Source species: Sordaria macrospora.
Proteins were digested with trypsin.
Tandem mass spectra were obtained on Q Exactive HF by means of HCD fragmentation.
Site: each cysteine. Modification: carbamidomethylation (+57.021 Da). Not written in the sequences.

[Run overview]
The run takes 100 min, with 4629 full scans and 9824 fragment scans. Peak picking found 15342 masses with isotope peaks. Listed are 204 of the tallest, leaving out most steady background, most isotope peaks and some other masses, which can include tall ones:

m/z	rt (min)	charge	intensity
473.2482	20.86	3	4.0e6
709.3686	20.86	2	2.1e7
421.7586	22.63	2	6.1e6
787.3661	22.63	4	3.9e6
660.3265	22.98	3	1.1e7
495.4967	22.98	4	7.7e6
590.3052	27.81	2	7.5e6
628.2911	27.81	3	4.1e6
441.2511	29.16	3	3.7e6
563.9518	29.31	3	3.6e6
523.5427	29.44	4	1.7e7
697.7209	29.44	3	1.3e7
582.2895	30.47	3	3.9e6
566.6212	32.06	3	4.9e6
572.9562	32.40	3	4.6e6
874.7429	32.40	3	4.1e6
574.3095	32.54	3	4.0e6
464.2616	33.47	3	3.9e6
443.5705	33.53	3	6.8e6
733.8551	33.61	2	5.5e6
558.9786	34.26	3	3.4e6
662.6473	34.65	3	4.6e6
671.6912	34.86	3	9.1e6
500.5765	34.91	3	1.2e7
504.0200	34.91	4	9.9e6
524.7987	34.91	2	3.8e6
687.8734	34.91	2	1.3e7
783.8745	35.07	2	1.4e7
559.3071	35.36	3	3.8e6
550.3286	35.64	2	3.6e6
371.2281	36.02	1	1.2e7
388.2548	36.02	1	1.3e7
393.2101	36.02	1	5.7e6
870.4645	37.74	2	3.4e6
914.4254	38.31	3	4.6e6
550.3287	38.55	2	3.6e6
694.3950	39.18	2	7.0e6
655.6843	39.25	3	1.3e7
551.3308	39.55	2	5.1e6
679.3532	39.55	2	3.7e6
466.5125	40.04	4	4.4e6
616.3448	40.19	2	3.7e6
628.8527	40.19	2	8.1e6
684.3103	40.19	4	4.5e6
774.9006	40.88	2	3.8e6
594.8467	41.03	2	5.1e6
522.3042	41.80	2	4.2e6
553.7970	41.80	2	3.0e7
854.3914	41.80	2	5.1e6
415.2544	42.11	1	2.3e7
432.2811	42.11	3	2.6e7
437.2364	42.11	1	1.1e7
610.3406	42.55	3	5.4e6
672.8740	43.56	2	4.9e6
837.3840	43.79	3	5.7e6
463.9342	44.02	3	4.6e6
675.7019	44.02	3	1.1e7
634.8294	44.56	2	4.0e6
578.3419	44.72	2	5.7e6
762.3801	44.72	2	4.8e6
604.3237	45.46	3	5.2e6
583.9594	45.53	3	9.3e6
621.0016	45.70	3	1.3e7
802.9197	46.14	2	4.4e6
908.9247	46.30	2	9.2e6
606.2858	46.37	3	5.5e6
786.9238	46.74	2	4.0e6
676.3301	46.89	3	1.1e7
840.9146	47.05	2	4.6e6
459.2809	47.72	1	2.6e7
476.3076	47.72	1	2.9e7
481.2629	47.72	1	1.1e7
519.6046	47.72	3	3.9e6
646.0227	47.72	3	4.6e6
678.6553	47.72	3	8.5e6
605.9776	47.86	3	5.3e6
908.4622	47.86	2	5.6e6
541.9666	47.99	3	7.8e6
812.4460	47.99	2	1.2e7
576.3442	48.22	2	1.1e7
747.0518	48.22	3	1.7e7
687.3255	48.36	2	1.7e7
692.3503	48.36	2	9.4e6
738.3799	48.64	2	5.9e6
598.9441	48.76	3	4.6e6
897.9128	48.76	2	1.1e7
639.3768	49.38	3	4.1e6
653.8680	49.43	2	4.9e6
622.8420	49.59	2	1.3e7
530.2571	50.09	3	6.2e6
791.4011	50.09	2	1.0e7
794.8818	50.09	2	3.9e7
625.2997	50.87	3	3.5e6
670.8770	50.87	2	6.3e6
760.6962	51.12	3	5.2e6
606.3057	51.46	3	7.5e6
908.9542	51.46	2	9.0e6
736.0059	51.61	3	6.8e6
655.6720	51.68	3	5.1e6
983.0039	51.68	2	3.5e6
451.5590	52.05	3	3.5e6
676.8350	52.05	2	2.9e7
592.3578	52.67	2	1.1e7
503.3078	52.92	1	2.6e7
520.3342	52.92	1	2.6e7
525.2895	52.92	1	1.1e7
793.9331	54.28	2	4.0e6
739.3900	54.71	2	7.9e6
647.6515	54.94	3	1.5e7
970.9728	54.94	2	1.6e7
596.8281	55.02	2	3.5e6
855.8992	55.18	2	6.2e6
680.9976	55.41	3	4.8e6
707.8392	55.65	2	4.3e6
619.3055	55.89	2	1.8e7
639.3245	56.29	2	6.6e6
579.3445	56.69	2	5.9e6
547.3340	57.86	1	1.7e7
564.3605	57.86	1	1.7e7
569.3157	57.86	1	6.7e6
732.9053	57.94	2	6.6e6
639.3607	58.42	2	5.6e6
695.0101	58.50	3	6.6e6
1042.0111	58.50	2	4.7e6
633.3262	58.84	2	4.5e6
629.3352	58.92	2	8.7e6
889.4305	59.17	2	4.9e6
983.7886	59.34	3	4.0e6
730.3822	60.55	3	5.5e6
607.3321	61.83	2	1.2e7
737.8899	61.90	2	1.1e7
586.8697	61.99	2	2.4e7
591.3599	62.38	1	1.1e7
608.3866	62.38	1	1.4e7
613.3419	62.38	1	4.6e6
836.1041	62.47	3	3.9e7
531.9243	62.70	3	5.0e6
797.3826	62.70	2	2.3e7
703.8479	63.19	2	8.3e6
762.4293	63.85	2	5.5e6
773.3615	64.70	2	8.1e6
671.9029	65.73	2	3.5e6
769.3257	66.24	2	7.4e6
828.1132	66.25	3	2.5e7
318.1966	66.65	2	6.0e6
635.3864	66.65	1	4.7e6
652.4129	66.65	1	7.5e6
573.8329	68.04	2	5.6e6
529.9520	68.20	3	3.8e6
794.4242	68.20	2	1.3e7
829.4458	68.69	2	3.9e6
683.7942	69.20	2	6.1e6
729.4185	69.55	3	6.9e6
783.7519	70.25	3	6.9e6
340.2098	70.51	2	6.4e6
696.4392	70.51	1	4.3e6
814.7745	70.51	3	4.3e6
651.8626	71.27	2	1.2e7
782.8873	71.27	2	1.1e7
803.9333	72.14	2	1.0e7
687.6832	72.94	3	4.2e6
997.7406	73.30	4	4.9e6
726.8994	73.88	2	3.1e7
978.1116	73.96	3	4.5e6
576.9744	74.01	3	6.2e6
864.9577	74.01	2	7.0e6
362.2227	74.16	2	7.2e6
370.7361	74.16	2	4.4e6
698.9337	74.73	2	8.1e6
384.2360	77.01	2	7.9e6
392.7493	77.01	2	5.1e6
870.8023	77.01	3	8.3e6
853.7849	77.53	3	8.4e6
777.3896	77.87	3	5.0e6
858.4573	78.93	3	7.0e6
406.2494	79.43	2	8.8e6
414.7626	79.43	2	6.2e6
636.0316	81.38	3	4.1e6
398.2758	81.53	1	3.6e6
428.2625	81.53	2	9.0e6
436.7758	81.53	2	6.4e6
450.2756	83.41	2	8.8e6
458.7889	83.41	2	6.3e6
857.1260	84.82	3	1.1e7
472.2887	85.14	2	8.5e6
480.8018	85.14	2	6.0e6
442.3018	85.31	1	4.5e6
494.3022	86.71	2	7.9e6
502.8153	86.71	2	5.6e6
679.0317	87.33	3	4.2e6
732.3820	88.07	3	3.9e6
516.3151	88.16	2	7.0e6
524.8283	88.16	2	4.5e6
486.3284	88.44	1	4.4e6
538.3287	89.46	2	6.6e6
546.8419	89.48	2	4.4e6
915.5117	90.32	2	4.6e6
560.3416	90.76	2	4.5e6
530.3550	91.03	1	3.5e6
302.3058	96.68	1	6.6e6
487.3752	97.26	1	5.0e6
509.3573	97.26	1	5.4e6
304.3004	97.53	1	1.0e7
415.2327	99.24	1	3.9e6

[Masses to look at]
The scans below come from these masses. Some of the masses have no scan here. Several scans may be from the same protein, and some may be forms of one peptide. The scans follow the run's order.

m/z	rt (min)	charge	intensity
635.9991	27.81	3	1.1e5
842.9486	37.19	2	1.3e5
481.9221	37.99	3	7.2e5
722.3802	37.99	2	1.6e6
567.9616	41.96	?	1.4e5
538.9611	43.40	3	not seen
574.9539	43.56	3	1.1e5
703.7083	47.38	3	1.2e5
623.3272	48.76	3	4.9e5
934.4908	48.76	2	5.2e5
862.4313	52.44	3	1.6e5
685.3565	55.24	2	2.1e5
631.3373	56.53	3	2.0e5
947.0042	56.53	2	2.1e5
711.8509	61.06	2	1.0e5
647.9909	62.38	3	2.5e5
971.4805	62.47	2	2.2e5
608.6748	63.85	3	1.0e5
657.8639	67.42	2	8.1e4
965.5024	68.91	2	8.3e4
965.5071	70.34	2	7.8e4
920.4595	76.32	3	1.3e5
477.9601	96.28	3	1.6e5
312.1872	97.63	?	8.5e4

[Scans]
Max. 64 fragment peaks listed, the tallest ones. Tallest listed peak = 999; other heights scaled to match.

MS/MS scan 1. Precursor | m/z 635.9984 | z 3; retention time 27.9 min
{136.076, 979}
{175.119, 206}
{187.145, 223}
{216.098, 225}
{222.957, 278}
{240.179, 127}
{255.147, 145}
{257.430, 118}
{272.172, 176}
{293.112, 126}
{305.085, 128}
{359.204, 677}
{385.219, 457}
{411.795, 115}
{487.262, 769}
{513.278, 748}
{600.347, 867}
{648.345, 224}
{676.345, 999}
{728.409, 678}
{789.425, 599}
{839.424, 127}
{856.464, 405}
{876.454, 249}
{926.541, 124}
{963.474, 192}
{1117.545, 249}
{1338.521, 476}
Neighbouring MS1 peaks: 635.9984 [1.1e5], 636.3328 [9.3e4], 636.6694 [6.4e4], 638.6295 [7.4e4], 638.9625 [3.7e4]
Interpreted peaks: 175.12 y1; 272.17 y2; 359.20 y3; 487.26 y4; 600.35 y5; 728.41 y6; 856.46 y7; 385.22 b3; 513.28 b4; 676.35 b5; 789.43 b6; 876.45 b7; 255.15 y2-NH3; 648.35 a5; 216.10 internal-SQ; 136.08 imm(Y)
Assignment: RIDQYLSSSQQIQSPR 99%

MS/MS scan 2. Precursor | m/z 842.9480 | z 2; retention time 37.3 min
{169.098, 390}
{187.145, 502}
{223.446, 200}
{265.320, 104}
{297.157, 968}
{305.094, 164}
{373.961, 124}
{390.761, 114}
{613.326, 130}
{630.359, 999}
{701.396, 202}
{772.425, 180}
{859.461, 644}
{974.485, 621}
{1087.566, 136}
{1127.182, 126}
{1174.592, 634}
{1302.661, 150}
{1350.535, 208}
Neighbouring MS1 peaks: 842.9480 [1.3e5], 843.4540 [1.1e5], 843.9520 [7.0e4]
Interpreted peaks: 630.36 y6; 701.40 y7; 772.43 y8; 859.46 y9; 974.49 y10; 1087.57 y11; 1174.59 y12; 1302.66 y13; 613.33 y6-NH3; 187.15 a2; 169.10 internal-PA; 297.16 internal-PAQ
Assignment: TLPAQSLDSAAPGSLTR 99%

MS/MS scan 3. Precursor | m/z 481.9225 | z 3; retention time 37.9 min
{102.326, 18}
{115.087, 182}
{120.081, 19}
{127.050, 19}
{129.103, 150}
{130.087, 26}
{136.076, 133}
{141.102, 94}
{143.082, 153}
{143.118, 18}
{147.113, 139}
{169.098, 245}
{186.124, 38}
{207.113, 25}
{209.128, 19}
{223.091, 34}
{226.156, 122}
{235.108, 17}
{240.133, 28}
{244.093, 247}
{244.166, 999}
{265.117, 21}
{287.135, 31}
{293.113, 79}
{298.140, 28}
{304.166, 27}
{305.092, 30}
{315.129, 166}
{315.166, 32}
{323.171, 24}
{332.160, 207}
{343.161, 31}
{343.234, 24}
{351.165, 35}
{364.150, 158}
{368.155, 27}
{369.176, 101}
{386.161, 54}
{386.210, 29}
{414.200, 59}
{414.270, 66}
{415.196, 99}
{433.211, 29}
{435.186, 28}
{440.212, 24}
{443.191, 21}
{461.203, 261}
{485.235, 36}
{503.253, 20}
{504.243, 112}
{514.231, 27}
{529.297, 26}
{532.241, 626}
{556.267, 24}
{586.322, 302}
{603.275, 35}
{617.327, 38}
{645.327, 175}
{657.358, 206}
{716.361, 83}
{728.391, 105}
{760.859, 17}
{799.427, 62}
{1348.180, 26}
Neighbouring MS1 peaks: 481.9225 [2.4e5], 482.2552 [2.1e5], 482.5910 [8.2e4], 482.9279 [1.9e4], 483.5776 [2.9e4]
Interpreted peaks: 147.11 y1; 244.17 y2; 343.23 y3; 414.27 y4; 529.30 y5; 586.32 y6; 657.36 y7; 728.39 y8; 799.43 y9; 169.10 b2; 332.16 b3; 461.20 b4; 532.24 b5; 645.33 b6; 716.36 b7; 129.10 y1-H2O; 130.09 y1-NH3; 226.16 y2-H2O; 443.19 b4-H2O; 514.23 b5-H2O; 141.10 a2; 304.17 a3; 433.21 a4; 504.24 a5; 617.33 a6; 115.09 internal-AA-CO; 143.08 internal-AA; 207.11 internal-AY-CO; 235.11 internal-AY; 244.09 internal-AGD; 265.12 internal-YE-CO; 293.11 internal-YE; 315.13 internal-AAGD; 343.16 internal-GDAV; 364.15 internal-AYE; 435.19 internal-AYEA; 136.08 imm(Y)
Assignment: PAYEAIAAAGDAVPK 90%

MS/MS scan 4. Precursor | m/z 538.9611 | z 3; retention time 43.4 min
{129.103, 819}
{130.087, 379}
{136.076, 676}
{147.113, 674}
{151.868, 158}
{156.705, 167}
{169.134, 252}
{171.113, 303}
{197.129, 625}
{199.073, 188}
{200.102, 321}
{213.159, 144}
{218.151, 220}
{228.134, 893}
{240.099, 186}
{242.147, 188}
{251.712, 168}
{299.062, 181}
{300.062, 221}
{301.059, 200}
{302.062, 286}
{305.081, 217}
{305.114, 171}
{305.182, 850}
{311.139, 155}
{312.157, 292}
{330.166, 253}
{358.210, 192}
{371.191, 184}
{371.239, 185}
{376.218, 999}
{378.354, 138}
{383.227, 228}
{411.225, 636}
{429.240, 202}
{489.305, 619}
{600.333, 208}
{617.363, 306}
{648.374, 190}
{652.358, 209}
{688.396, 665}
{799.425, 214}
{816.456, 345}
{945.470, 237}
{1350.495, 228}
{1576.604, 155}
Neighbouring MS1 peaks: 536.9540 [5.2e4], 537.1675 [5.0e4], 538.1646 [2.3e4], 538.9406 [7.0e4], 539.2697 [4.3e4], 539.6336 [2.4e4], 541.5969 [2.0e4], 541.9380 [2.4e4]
Interpreted peaks: 147.11 y1; 218.15 y2; 305.18 y3; 376.22 y4; 489.31 y5; 617.36 y6; 688.40 y7; 816.46 y8; 330.17 b3; 429.24 b4; 799.43 b7; 129.10 y1-H2O; 130.09 y1-NH3; 358.21 y4-H2O; 600.33 y6-NH3; 199.07 b2-H2O; 312.16 b3-H2O; 411.23 b4-H2O; 652.36 b6-H2O; 200.10 internal-QA; 213.16 internal-IV; 228.13 internal-VQ; 371.19 internal-QLE
Assignment: ESIVQLEQAQIASAK 99%

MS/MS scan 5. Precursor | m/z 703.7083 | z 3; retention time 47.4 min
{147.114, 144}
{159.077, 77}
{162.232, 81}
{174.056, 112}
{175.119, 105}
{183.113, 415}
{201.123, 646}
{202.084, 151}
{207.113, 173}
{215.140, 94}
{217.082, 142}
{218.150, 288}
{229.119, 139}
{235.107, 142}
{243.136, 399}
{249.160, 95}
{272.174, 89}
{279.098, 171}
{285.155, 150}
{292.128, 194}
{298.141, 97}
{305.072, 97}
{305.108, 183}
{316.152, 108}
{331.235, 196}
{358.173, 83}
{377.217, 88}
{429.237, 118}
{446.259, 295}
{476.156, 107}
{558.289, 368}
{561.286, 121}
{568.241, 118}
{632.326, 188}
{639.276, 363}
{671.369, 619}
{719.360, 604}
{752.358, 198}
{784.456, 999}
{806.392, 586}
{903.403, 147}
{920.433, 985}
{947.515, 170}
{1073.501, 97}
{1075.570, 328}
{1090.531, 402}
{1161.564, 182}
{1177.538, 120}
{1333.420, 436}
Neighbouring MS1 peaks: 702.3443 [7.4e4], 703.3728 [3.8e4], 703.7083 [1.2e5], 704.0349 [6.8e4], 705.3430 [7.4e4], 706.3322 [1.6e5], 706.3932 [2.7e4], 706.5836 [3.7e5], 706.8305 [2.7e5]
Interpreted peaks: 147.11 y1; 218.15 y2; 331.24 y3; 446.26 y4; 561.29 y5; 632.33 y6; 719.36 y7; 806.39 y8; 920.43 y9; 1090.53 y11; 1161.56 y12; 358.17 b3; 558.29 b5; 671.37 b6; 784.46 b7; 947.52 b8; 1075.57 b10; 201.12 y2-NH3; 429.24 y4-NH3; 903.40 y9-NH3; 1073.50 y11-NH3; 159.08 internal-SA; 202.08 internal-NS; 207.11 internal-YA-CO; 229.12 internal-DI; 235.11 internal-YA; 285.16 internal-GIN; 292.13 internal-YAG; 298.14 internal-DSI-H2O; 316.15 internal-DSI
Assignment: NKDSILLYAGINSSADDIAK with an M+1 precursor 99%

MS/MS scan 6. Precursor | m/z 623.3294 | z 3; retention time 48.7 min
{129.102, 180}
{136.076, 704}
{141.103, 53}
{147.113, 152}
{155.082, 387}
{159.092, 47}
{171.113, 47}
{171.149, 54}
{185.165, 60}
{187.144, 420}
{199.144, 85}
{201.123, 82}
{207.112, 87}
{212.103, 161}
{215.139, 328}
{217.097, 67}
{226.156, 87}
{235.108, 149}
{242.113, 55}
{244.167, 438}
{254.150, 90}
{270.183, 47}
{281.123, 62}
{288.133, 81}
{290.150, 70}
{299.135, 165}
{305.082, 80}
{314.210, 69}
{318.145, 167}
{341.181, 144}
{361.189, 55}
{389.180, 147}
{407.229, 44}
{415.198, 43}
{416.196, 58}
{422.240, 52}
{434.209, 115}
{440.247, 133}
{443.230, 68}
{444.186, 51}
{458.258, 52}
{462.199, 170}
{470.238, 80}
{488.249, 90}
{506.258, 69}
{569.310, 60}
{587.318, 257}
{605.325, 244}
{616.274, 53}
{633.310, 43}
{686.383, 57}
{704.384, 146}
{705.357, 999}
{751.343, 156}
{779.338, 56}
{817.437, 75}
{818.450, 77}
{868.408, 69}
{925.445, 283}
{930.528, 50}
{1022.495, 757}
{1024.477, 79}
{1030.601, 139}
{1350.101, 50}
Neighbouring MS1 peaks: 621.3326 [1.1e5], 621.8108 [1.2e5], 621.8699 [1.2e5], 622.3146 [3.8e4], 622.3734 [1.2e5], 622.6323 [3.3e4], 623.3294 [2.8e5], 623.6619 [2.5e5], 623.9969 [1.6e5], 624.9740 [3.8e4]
Interpreted peaks: 147.11 y1; 244.17 y2; 407.23 y3; 705.36 y6; 868.41 y7; 925.45 y8; 1022.50 y9; 817.44 y16^2; 235.11 b2; 506.26 b5; 605.33 b6; 129.10 y1-H2O; 226.16 y2-H2O; 217.10 b2-H2O; 288.13 b3-H2O; 389.18 b4-H2O; 488.25 b5-H2O; 587.32 b6-H2O; 686.38 b7-H2O; 207.11 a2; 155.08 internal-PG; 171.11 internal-VA; 171.15 internal-VV-CO; 199.14 internal-VV; 201.12 internal-TV; 212.10 internal-PN; 270.18 internal-VVA; 281.12 internal-PNS-H2O; 299.14 internal-PNS; 318.15 internal-PGY; 415.20 internal-PGYP; 462.20 internal-YPNS; 616.27 internal-PGYPNS; 136.08 imm(Y)
Assignment: FSATVVVAAPGYPNSYPK 99%

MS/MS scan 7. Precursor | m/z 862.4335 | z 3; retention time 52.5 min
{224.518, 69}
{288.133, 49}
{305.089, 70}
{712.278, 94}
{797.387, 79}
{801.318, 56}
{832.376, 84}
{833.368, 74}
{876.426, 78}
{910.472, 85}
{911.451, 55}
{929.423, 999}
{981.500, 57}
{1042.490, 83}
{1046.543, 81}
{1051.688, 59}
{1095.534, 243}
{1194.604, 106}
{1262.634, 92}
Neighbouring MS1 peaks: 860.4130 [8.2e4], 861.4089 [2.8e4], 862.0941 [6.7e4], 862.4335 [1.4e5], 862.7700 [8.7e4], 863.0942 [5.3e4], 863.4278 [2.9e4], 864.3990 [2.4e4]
Interpreted peaks: 832.38 y8; 929.42 y9; 1042.49 y10; 876.43 b9; 1046.54 b11; 1262.63 b13-H2O
Assignment: NVHNGPISGVAFSYVIPPAESDDAK with an M+1 precursor 60%

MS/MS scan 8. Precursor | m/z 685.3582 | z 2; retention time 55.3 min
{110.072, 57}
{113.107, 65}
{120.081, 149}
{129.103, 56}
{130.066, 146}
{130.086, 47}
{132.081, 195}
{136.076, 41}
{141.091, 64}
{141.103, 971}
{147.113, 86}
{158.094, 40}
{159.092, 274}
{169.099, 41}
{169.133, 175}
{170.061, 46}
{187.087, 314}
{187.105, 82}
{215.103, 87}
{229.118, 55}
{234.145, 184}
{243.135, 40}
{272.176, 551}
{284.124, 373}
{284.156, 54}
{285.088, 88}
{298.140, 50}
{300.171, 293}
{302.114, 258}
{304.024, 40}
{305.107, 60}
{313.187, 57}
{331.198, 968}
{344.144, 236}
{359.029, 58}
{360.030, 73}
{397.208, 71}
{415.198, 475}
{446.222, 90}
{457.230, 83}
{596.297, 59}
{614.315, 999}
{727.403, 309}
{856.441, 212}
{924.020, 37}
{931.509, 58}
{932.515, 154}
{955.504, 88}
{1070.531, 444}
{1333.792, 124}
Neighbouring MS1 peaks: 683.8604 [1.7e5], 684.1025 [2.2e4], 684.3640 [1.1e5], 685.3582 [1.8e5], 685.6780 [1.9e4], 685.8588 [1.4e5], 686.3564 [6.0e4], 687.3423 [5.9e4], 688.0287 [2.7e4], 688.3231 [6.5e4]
Interpreted peaks: 147.11 y1; 234.15 y2; 331.20 y3; 446.22 y4; 614.32 y6; 727.40 y7; 856.44 y8; 955.50 y9; 1070.53 y10; 300.17 b2; 415.20 b3; 129.10 y1-H2O; 130.09 y1-NH3; 313.19 y3-H2O; 272.18 a2; 141.10 internal-PA-CO; 169.10 internal-PA; 215.10 internal-DV; 229.12 internal-VE; 243.14 internal-EL; 284.12 internal-PAD; 302.11 internal-WD; 344.14 internal-DVE; 397.21 internal-LPAD; 457.23 internal-DVEL; 159.09 imm(W)
Assignment: LWDVELPADPSK 99%

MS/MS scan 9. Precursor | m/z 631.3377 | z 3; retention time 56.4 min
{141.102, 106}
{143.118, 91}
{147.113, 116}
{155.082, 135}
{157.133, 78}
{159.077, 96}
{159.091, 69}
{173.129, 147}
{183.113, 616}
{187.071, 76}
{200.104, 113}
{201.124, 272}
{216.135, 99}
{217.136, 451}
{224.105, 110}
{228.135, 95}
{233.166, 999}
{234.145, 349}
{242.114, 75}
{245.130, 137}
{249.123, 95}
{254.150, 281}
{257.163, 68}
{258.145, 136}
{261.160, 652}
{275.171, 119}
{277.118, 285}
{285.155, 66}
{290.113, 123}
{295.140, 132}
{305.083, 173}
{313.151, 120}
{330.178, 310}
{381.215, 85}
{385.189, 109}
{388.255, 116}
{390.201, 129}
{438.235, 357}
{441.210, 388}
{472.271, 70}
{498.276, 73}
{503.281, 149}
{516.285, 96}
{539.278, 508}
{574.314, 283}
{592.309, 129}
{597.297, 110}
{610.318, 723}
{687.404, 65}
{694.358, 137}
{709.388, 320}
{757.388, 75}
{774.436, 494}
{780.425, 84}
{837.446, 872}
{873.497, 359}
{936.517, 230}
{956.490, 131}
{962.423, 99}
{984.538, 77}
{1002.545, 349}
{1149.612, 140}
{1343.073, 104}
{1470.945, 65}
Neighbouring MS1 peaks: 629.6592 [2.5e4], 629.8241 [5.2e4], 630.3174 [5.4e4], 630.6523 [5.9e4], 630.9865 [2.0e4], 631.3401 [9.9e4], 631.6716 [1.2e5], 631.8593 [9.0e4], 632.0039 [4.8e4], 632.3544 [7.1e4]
Interpreted peaks: 147.11 y1; 234.15 y2; 381.22 y3; 438.24 y4; 539.28 y5; 610.32 y6; 709.39 y7; 780.43 y8; 837.45 y9; 936.52 y10; 201.12 b2; 516.29 b5; 757.39 b8; 956.49 b10; 216.14 y2-H2O; 592.31 y6-H2O; 183.11 b2-H2O; 254.15 b3-H2O; 498.28 b5-H2O; 173.13 a2; 155.08 internal-PG; 159.08 internal-SA; 200.10 internal-AQ; 217.14 internal-PF-CO; 224.11 internal-PGS-H2O; 228.14 internal-QV; 242.11 internal-PGS; 245.13 internal-PF; 285.16 internal-QVG; 313.15 internal-PGSA; 441.21 internal-PGSAQ
Assignment: LSAPFPGSAQVGAVATGFSK 99%

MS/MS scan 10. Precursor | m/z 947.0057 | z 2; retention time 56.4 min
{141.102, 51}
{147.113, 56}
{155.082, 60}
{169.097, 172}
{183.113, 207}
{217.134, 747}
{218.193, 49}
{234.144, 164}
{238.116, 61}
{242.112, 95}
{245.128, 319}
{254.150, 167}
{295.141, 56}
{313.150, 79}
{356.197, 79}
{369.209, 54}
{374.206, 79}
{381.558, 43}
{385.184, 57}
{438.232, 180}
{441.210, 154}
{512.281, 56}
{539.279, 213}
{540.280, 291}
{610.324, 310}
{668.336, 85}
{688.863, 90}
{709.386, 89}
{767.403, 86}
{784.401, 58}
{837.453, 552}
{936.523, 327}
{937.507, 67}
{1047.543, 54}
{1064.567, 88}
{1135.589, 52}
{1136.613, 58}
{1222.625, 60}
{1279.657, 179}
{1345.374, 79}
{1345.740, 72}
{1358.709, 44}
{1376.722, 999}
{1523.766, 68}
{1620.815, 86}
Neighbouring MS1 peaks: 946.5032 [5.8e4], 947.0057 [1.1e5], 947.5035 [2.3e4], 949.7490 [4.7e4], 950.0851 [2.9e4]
Interpreted peaks: 147.11 y1; 234.14 y2; 438.23 y4; 539.28 y5; 610.32 y6; 709.39 y7; 837.45 y9; 936.52 y10; 1064.57 y11; 1135.59 y12; 1222.63 y13; 1279.66 y14; 1376.72 y15; 688.86 y15^2; 1523.77 y16; 1620.82 y17; 369.21 b4; 1047.54 y11-NH3; 1358.71 y15-H2O; 183.11 b2-H2O; 254.15 b3-H2O; 937.51 parent-H2O^2; 141.10 internal-AP-CO; 155.08 internal-PG; 169.10 internal-AP; 217.13 internal-PF-CO; 242.11 internal-PGS; 245.13 internal-PF; 313.15 internal-PGSA; 441.21 internal-PGSAQ; 540.28 y5+i
Assignment: LSAPFPGSAQVGAVATGFSK with an M+1 precursor 99%

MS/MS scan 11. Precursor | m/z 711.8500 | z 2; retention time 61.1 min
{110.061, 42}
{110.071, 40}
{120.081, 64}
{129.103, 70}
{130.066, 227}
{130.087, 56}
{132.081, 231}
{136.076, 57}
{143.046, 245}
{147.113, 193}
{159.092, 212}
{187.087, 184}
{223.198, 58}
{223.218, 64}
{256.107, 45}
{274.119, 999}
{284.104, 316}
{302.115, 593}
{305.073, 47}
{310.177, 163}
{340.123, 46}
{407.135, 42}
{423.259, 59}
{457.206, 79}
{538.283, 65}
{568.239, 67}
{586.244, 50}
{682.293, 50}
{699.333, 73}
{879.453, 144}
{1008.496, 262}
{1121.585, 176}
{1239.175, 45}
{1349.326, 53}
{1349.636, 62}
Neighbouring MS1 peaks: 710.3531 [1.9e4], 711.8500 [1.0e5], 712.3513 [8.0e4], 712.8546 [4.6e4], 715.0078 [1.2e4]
Interpreted peaks: 147.11 y1; 310.18 y2; 423.26 y3; 538.28 y4; 879.45 y7; 1008.50 y8; 1121.59 y9; 302.12 b2; 129.10 y1-H2O; 130.09 y1-NH3; 284.10 b2-H2O; 274.12 a2; 457.21 internal-NNLD; 136.08 imm(Y); 159.09 imm(W)
Assignment: DWIENNLDIYK 99%

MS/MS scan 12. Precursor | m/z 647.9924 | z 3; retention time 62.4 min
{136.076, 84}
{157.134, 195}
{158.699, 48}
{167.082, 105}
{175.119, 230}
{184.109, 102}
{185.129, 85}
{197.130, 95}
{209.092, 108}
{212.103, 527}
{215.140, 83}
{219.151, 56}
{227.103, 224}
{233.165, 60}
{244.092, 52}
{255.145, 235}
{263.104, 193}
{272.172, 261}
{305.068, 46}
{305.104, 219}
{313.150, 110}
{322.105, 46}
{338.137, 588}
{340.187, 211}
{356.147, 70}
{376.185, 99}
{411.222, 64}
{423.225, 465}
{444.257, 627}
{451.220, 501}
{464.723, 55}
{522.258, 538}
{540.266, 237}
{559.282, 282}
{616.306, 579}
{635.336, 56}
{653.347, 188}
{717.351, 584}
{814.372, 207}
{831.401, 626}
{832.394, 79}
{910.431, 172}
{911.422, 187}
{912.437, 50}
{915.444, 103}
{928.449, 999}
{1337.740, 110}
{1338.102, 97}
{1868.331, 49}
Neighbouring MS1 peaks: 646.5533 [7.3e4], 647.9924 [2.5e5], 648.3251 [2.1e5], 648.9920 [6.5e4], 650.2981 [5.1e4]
Interpreted peaks: 175.12 y1; 272.17 y2; 444.26 y4; 559.28 y5; 616.31 y6; 717.35 y7; 831.40 y8; 928.45 y9; 464.72 y9^2; 227.10 b2; 356.15 b3; 540.27 b5; 653.35 b6; 915.44 b8; 255.15 y2-NH3; 814.37 y8-NH3; 910.43 y9-H2O; 911.42 y9-NH3; 209.09 b2-H2O; 338.14 b3-H2O; 451.22 b4-H2O; 522.26 b5-H2O; 635.34 b6-H2O; 157.13 internal-IA-CO; 184.11 internal-PN-CO; 185.13 internal-IA; 197.13 internal-VP; 212.10 internal-PN; 244.09 internal-GDA; 263.10 internal-FD; 313.15 internal-PNT; 340.19 internal-PEI; 376.19 internal-LFD; 411.22 internal-PEIA
Assignment: EPEIALFDVPNTGDATPR 99%

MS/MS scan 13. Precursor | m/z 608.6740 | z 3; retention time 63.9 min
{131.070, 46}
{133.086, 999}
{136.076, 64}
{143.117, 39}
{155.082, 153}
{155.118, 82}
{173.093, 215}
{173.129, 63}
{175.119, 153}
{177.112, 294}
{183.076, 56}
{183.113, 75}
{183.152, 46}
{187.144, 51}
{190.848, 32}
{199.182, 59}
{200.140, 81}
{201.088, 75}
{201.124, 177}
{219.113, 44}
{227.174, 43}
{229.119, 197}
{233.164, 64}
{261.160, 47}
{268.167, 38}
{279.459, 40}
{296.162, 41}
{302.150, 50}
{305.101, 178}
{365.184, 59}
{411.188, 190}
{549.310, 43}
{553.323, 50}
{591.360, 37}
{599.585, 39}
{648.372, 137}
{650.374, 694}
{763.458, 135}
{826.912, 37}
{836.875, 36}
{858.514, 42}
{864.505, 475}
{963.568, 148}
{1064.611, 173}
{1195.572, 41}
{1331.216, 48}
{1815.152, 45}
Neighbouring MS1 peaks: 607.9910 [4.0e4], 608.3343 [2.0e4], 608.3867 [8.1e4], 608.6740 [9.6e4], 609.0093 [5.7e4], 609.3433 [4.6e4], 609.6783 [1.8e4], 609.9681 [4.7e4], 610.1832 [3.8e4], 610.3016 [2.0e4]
Interpreted peaks: 175.12 y1; 553.32 y4; 650.37 y5; 763.46 y6; 864.51 y7; 963.57 y8; 1064.61 y9; 201.09 b2; 183.08 b2-H2O; 296.16 b3-H2O; 411.19 b4-H2O; 173.09 a2; 173.13 internal-TV-CO; 183.11 internal-TV-H2O; 201.12 internal-TV; 219.11 internal-FA; 229.12 internal-LD; 233.16 internal-LF-CO; 261.16 internal-LF
Assignment: EALDLFATVTLPQHIR 99%

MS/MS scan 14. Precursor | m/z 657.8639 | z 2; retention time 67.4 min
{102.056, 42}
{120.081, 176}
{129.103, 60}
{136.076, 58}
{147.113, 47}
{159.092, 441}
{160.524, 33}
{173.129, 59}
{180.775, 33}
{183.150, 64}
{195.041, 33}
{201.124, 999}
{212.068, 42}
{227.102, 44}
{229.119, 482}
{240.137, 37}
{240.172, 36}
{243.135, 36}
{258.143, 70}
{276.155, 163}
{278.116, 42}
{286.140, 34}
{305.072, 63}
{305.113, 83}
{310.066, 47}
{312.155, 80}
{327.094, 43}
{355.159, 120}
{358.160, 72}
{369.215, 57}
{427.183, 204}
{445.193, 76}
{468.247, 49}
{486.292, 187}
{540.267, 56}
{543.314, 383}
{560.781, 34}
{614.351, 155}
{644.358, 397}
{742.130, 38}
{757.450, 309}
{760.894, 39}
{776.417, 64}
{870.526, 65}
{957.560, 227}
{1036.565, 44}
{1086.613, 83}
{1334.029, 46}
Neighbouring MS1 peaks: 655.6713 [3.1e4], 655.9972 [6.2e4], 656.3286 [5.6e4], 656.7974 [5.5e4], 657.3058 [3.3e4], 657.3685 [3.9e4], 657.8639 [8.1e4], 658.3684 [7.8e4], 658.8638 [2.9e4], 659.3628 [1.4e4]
Interpreted peaks: 147.11 y1; 276.16 y2; 486.29 y4; 543.31 y5; 644.36 y6; 757.45 y7; 870.53 y8; 957.56 y9; 1086.61 y10; 229.12 b2; 358.16 b3; 445.19 b4; 129.10 y1-H2O; 258.14 y2-H2O; 427.18 b4-H2O; 540.27 b5-H2O; 201.12 a2; 243.14 internal-LE; 369.22 internal-LTGP; 102.06 imm(E)
Assignment: DLESLLTGPIEK 99%

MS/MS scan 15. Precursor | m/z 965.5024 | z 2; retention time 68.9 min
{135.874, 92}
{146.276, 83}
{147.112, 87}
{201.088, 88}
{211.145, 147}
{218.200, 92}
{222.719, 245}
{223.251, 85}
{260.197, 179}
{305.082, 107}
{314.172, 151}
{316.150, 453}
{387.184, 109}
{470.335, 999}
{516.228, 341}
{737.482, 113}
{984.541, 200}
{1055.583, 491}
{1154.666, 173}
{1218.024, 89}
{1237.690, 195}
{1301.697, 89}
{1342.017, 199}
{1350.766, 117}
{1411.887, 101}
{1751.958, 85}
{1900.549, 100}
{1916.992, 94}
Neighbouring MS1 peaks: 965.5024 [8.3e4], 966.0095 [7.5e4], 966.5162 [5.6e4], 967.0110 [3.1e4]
Interpreted peaks: 147.11 y1; 260.20 y2; 470.34 y4; 737.48 y7; 984.54 y9; 1055.58 y10; 1154.67 y11; 1301.70 y12; 316.15 b3; 387.18 b4; 516.23 b5; 1237.69 y12-CH4SO; 201.09 internal-AE; 211.15 internal-PI; 314.17 internal-LAE
Assignment: SDLAEIM[Oxidation]VACSGPIPLLK 90%

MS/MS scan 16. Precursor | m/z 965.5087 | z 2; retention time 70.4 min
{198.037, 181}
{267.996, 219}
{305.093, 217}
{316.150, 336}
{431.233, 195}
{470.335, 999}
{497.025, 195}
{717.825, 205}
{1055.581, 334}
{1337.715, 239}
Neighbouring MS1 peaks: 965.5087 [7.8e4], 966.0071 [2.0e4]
The same precursor as scan 15, but 2 min later. Shared peaks include scan 15's b3, y4 and y10.
Interpreted peaks: 470.34 y4; 1055.58 y10; 316.15 b3; 305.09 internal-CSG; 431.23 internal-IM[Oxidation]VA
Assignment: SDLAEIM[Oxidation]VACSGPIPLLK 60%

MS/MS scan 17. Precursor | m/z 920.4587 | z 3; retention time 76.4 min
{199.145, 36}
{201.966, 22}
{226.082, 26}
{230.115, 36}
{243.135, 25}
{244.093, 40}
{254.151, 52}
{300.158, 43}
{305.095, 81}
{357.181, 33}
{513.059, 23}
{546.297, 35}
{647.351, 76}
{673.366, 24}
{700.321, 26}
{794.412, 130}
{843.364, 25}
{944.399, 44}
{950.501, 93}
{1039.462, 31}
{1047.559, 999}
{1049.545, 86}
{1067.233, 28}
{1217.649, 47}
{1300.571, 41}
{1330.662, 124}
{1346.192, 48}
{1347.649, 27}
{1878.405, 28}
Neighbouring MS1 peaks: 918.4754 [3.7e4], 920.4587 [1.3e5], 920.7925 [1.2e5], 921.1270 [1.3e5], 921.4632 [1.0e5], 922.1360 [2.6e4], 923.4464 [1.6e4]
Interpreted peaks: 546.30 y5; 647.35 y6; 794.41 y7; 950.50 y9; 1047.56 y10; 1217.65 y12; 230.12 b2; 700.32 b6; 944.40 b8; 1300.57 b11; 1039.46 b9-H2O; 243.14 internal-EI; 244.09 internal-QD; 254.15 internal-PGV
Assignment: TQNQDLDEIDQLEGIPGVFTGVTNR 90%

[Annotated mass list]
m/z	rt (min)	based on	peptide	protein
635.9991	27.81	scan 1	RIDQYLSSSQQIQSPR	PX domain-containing protein (A0A8S8ZIT5)
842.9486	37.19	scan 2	TLPAQSLDSAAPGSLTR	PX domain-containing protein (A0A8S8ZIT5)
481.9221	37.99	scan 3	PAYEAIAAAGDAVPK	5-methyltetrahydropteroyltriglutamate--homocysteine S-methyltransferase (A0A8S8ZWH3)
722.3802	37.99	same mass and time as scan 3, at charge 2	PAYEAIAAAGDAVPK	5-methyltetrahydropteroyltriglutamate--homocysteine S-methyltransferase (A0A8S8ZWH3)
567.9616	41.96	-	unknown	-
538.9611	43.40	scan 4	ESIVQLEQAQIASAK	PX domain-containing protein (A0A8S8ZIT5)
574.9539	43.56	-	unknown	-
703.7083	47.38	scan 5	NKDSILLYAGINSSADDIAK with an M+1 precursor	Guanine nucleotide-exchange factor SEC12 (A0A8S8ZIM4)
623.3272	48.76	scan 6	FSATVVVAAPGYPNSYPK	Phosphoribosylglycinamide synthetase C-domain domain-containing protein (A0A8S8ZEJ9)
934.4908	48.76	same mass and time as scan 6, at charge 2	FSATVVVAAPGYPNSYPK	Phosphoribosylglycinamide synthetase C-domain domain-containing protein (A0A8S8ZEJ9)
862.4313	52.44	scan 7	NVHNGPISGVAFSYVIPPAESDDAK with an M+1 precursor (uncertain)	Guanine nucleotide-exchange factor SEC12 (A0A8S8ZIM4), if the peptide is right
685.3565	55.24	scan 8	LWDVELPADPSK	TFIID subunit TAF5 NTD2 domain-containing protein (A0A8S8ZYJ8)
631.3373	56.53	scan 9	LSAPFPGSAQVGAVATGFSK	Guanine nucleotide-exchange factor SEC12 (A0A8S8ZIM4)
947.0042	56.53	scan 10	LSAPFPGSAQVGAVATGFSK with an M+1 precursor	Guanine nucleotide-exchange factor SEC12 (A0A8S8ZIM4)
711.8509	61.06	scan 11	DWIENNLDIYK	TFIID subunit TAF5 NTD2 domain-containing protein (A0A8S8ZYJ8)
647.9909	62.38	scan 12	EPEIALFDVPNTGDATPR	Guanine nucleotide-exchange factor SEC12 (A0A8S8ZIM4)
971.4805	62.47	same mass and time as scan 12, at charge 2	EPEIALFDVPNTGDATPR	Guanine nucleotide-exchange factor SEC12 (A0A8S8ZIM4)
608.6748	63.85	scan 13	EALDLFATVTLPQHIR	TFIID subunit TAF5 NTD2 domain-containing protein (A0A8S8ZYJ8)
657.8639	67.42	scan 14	DLESLLTGPIEK	PX domain-containing protein (A0A8S8ZIT5)
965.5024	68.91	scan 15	SDLAEIM[Oxidation]VACSGPIPLLK	Phosphoribosylglycinamide synthetase C-domain domain-containing protein (A0A8S8ZEJ9)
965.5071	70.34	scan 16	SDLAEIM[Oxidation]VACSGPIPLLK (uncertain)	Phosphoribosylglycinamide synthetase C-domain domain-containing protein (A0A8S8ZEJ9), if the peptide is right
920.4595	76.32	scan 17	TQNQDLDEIDQLEGIPGVFTGVTNR	TFIID subunit TAF5 NTD2 domain-containing protein (A0A8S8ZYJ8)
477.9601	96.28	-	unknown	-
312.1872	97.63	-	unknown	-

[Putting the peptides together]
- Scans 1, 2, 4 and 14: 4 peptides of PX domain-containing protein (SMACR_00076, A0A8S8ZIT5). These scans cover residues 270-286, 312-323, 441-456 and 547-561 of its 620 residues.
- Scans 5, 9, 10 and 12: 3 peptides of Guanine nucleotide-exchange factor SEC12 (SMACR_06448, A0A8S8ZIM4). These scans cover residues 80-99 and 148-185 of its 680 residues. Scan 7 may belong here too.
- Scans 6 and 15: 2 peptides of Phosphoribosylglycinamide synthetase C-domain domain-containing protein (SMACR_02248, A0A8S8ZEJ9). These scans cover residues 46-63 and 73-90 of its 245 residues. Scan 16 may belong here too.
- Scans 8, 11, 13 and 17: 4 peptides of TFIID subunit TAF5 NTD2 domain-containing protein (SMACR_04450, A0A8S8ZYJ8). These scans cover residues 115-125, 169-184, 254-278 and 664-675 of its 800 residues.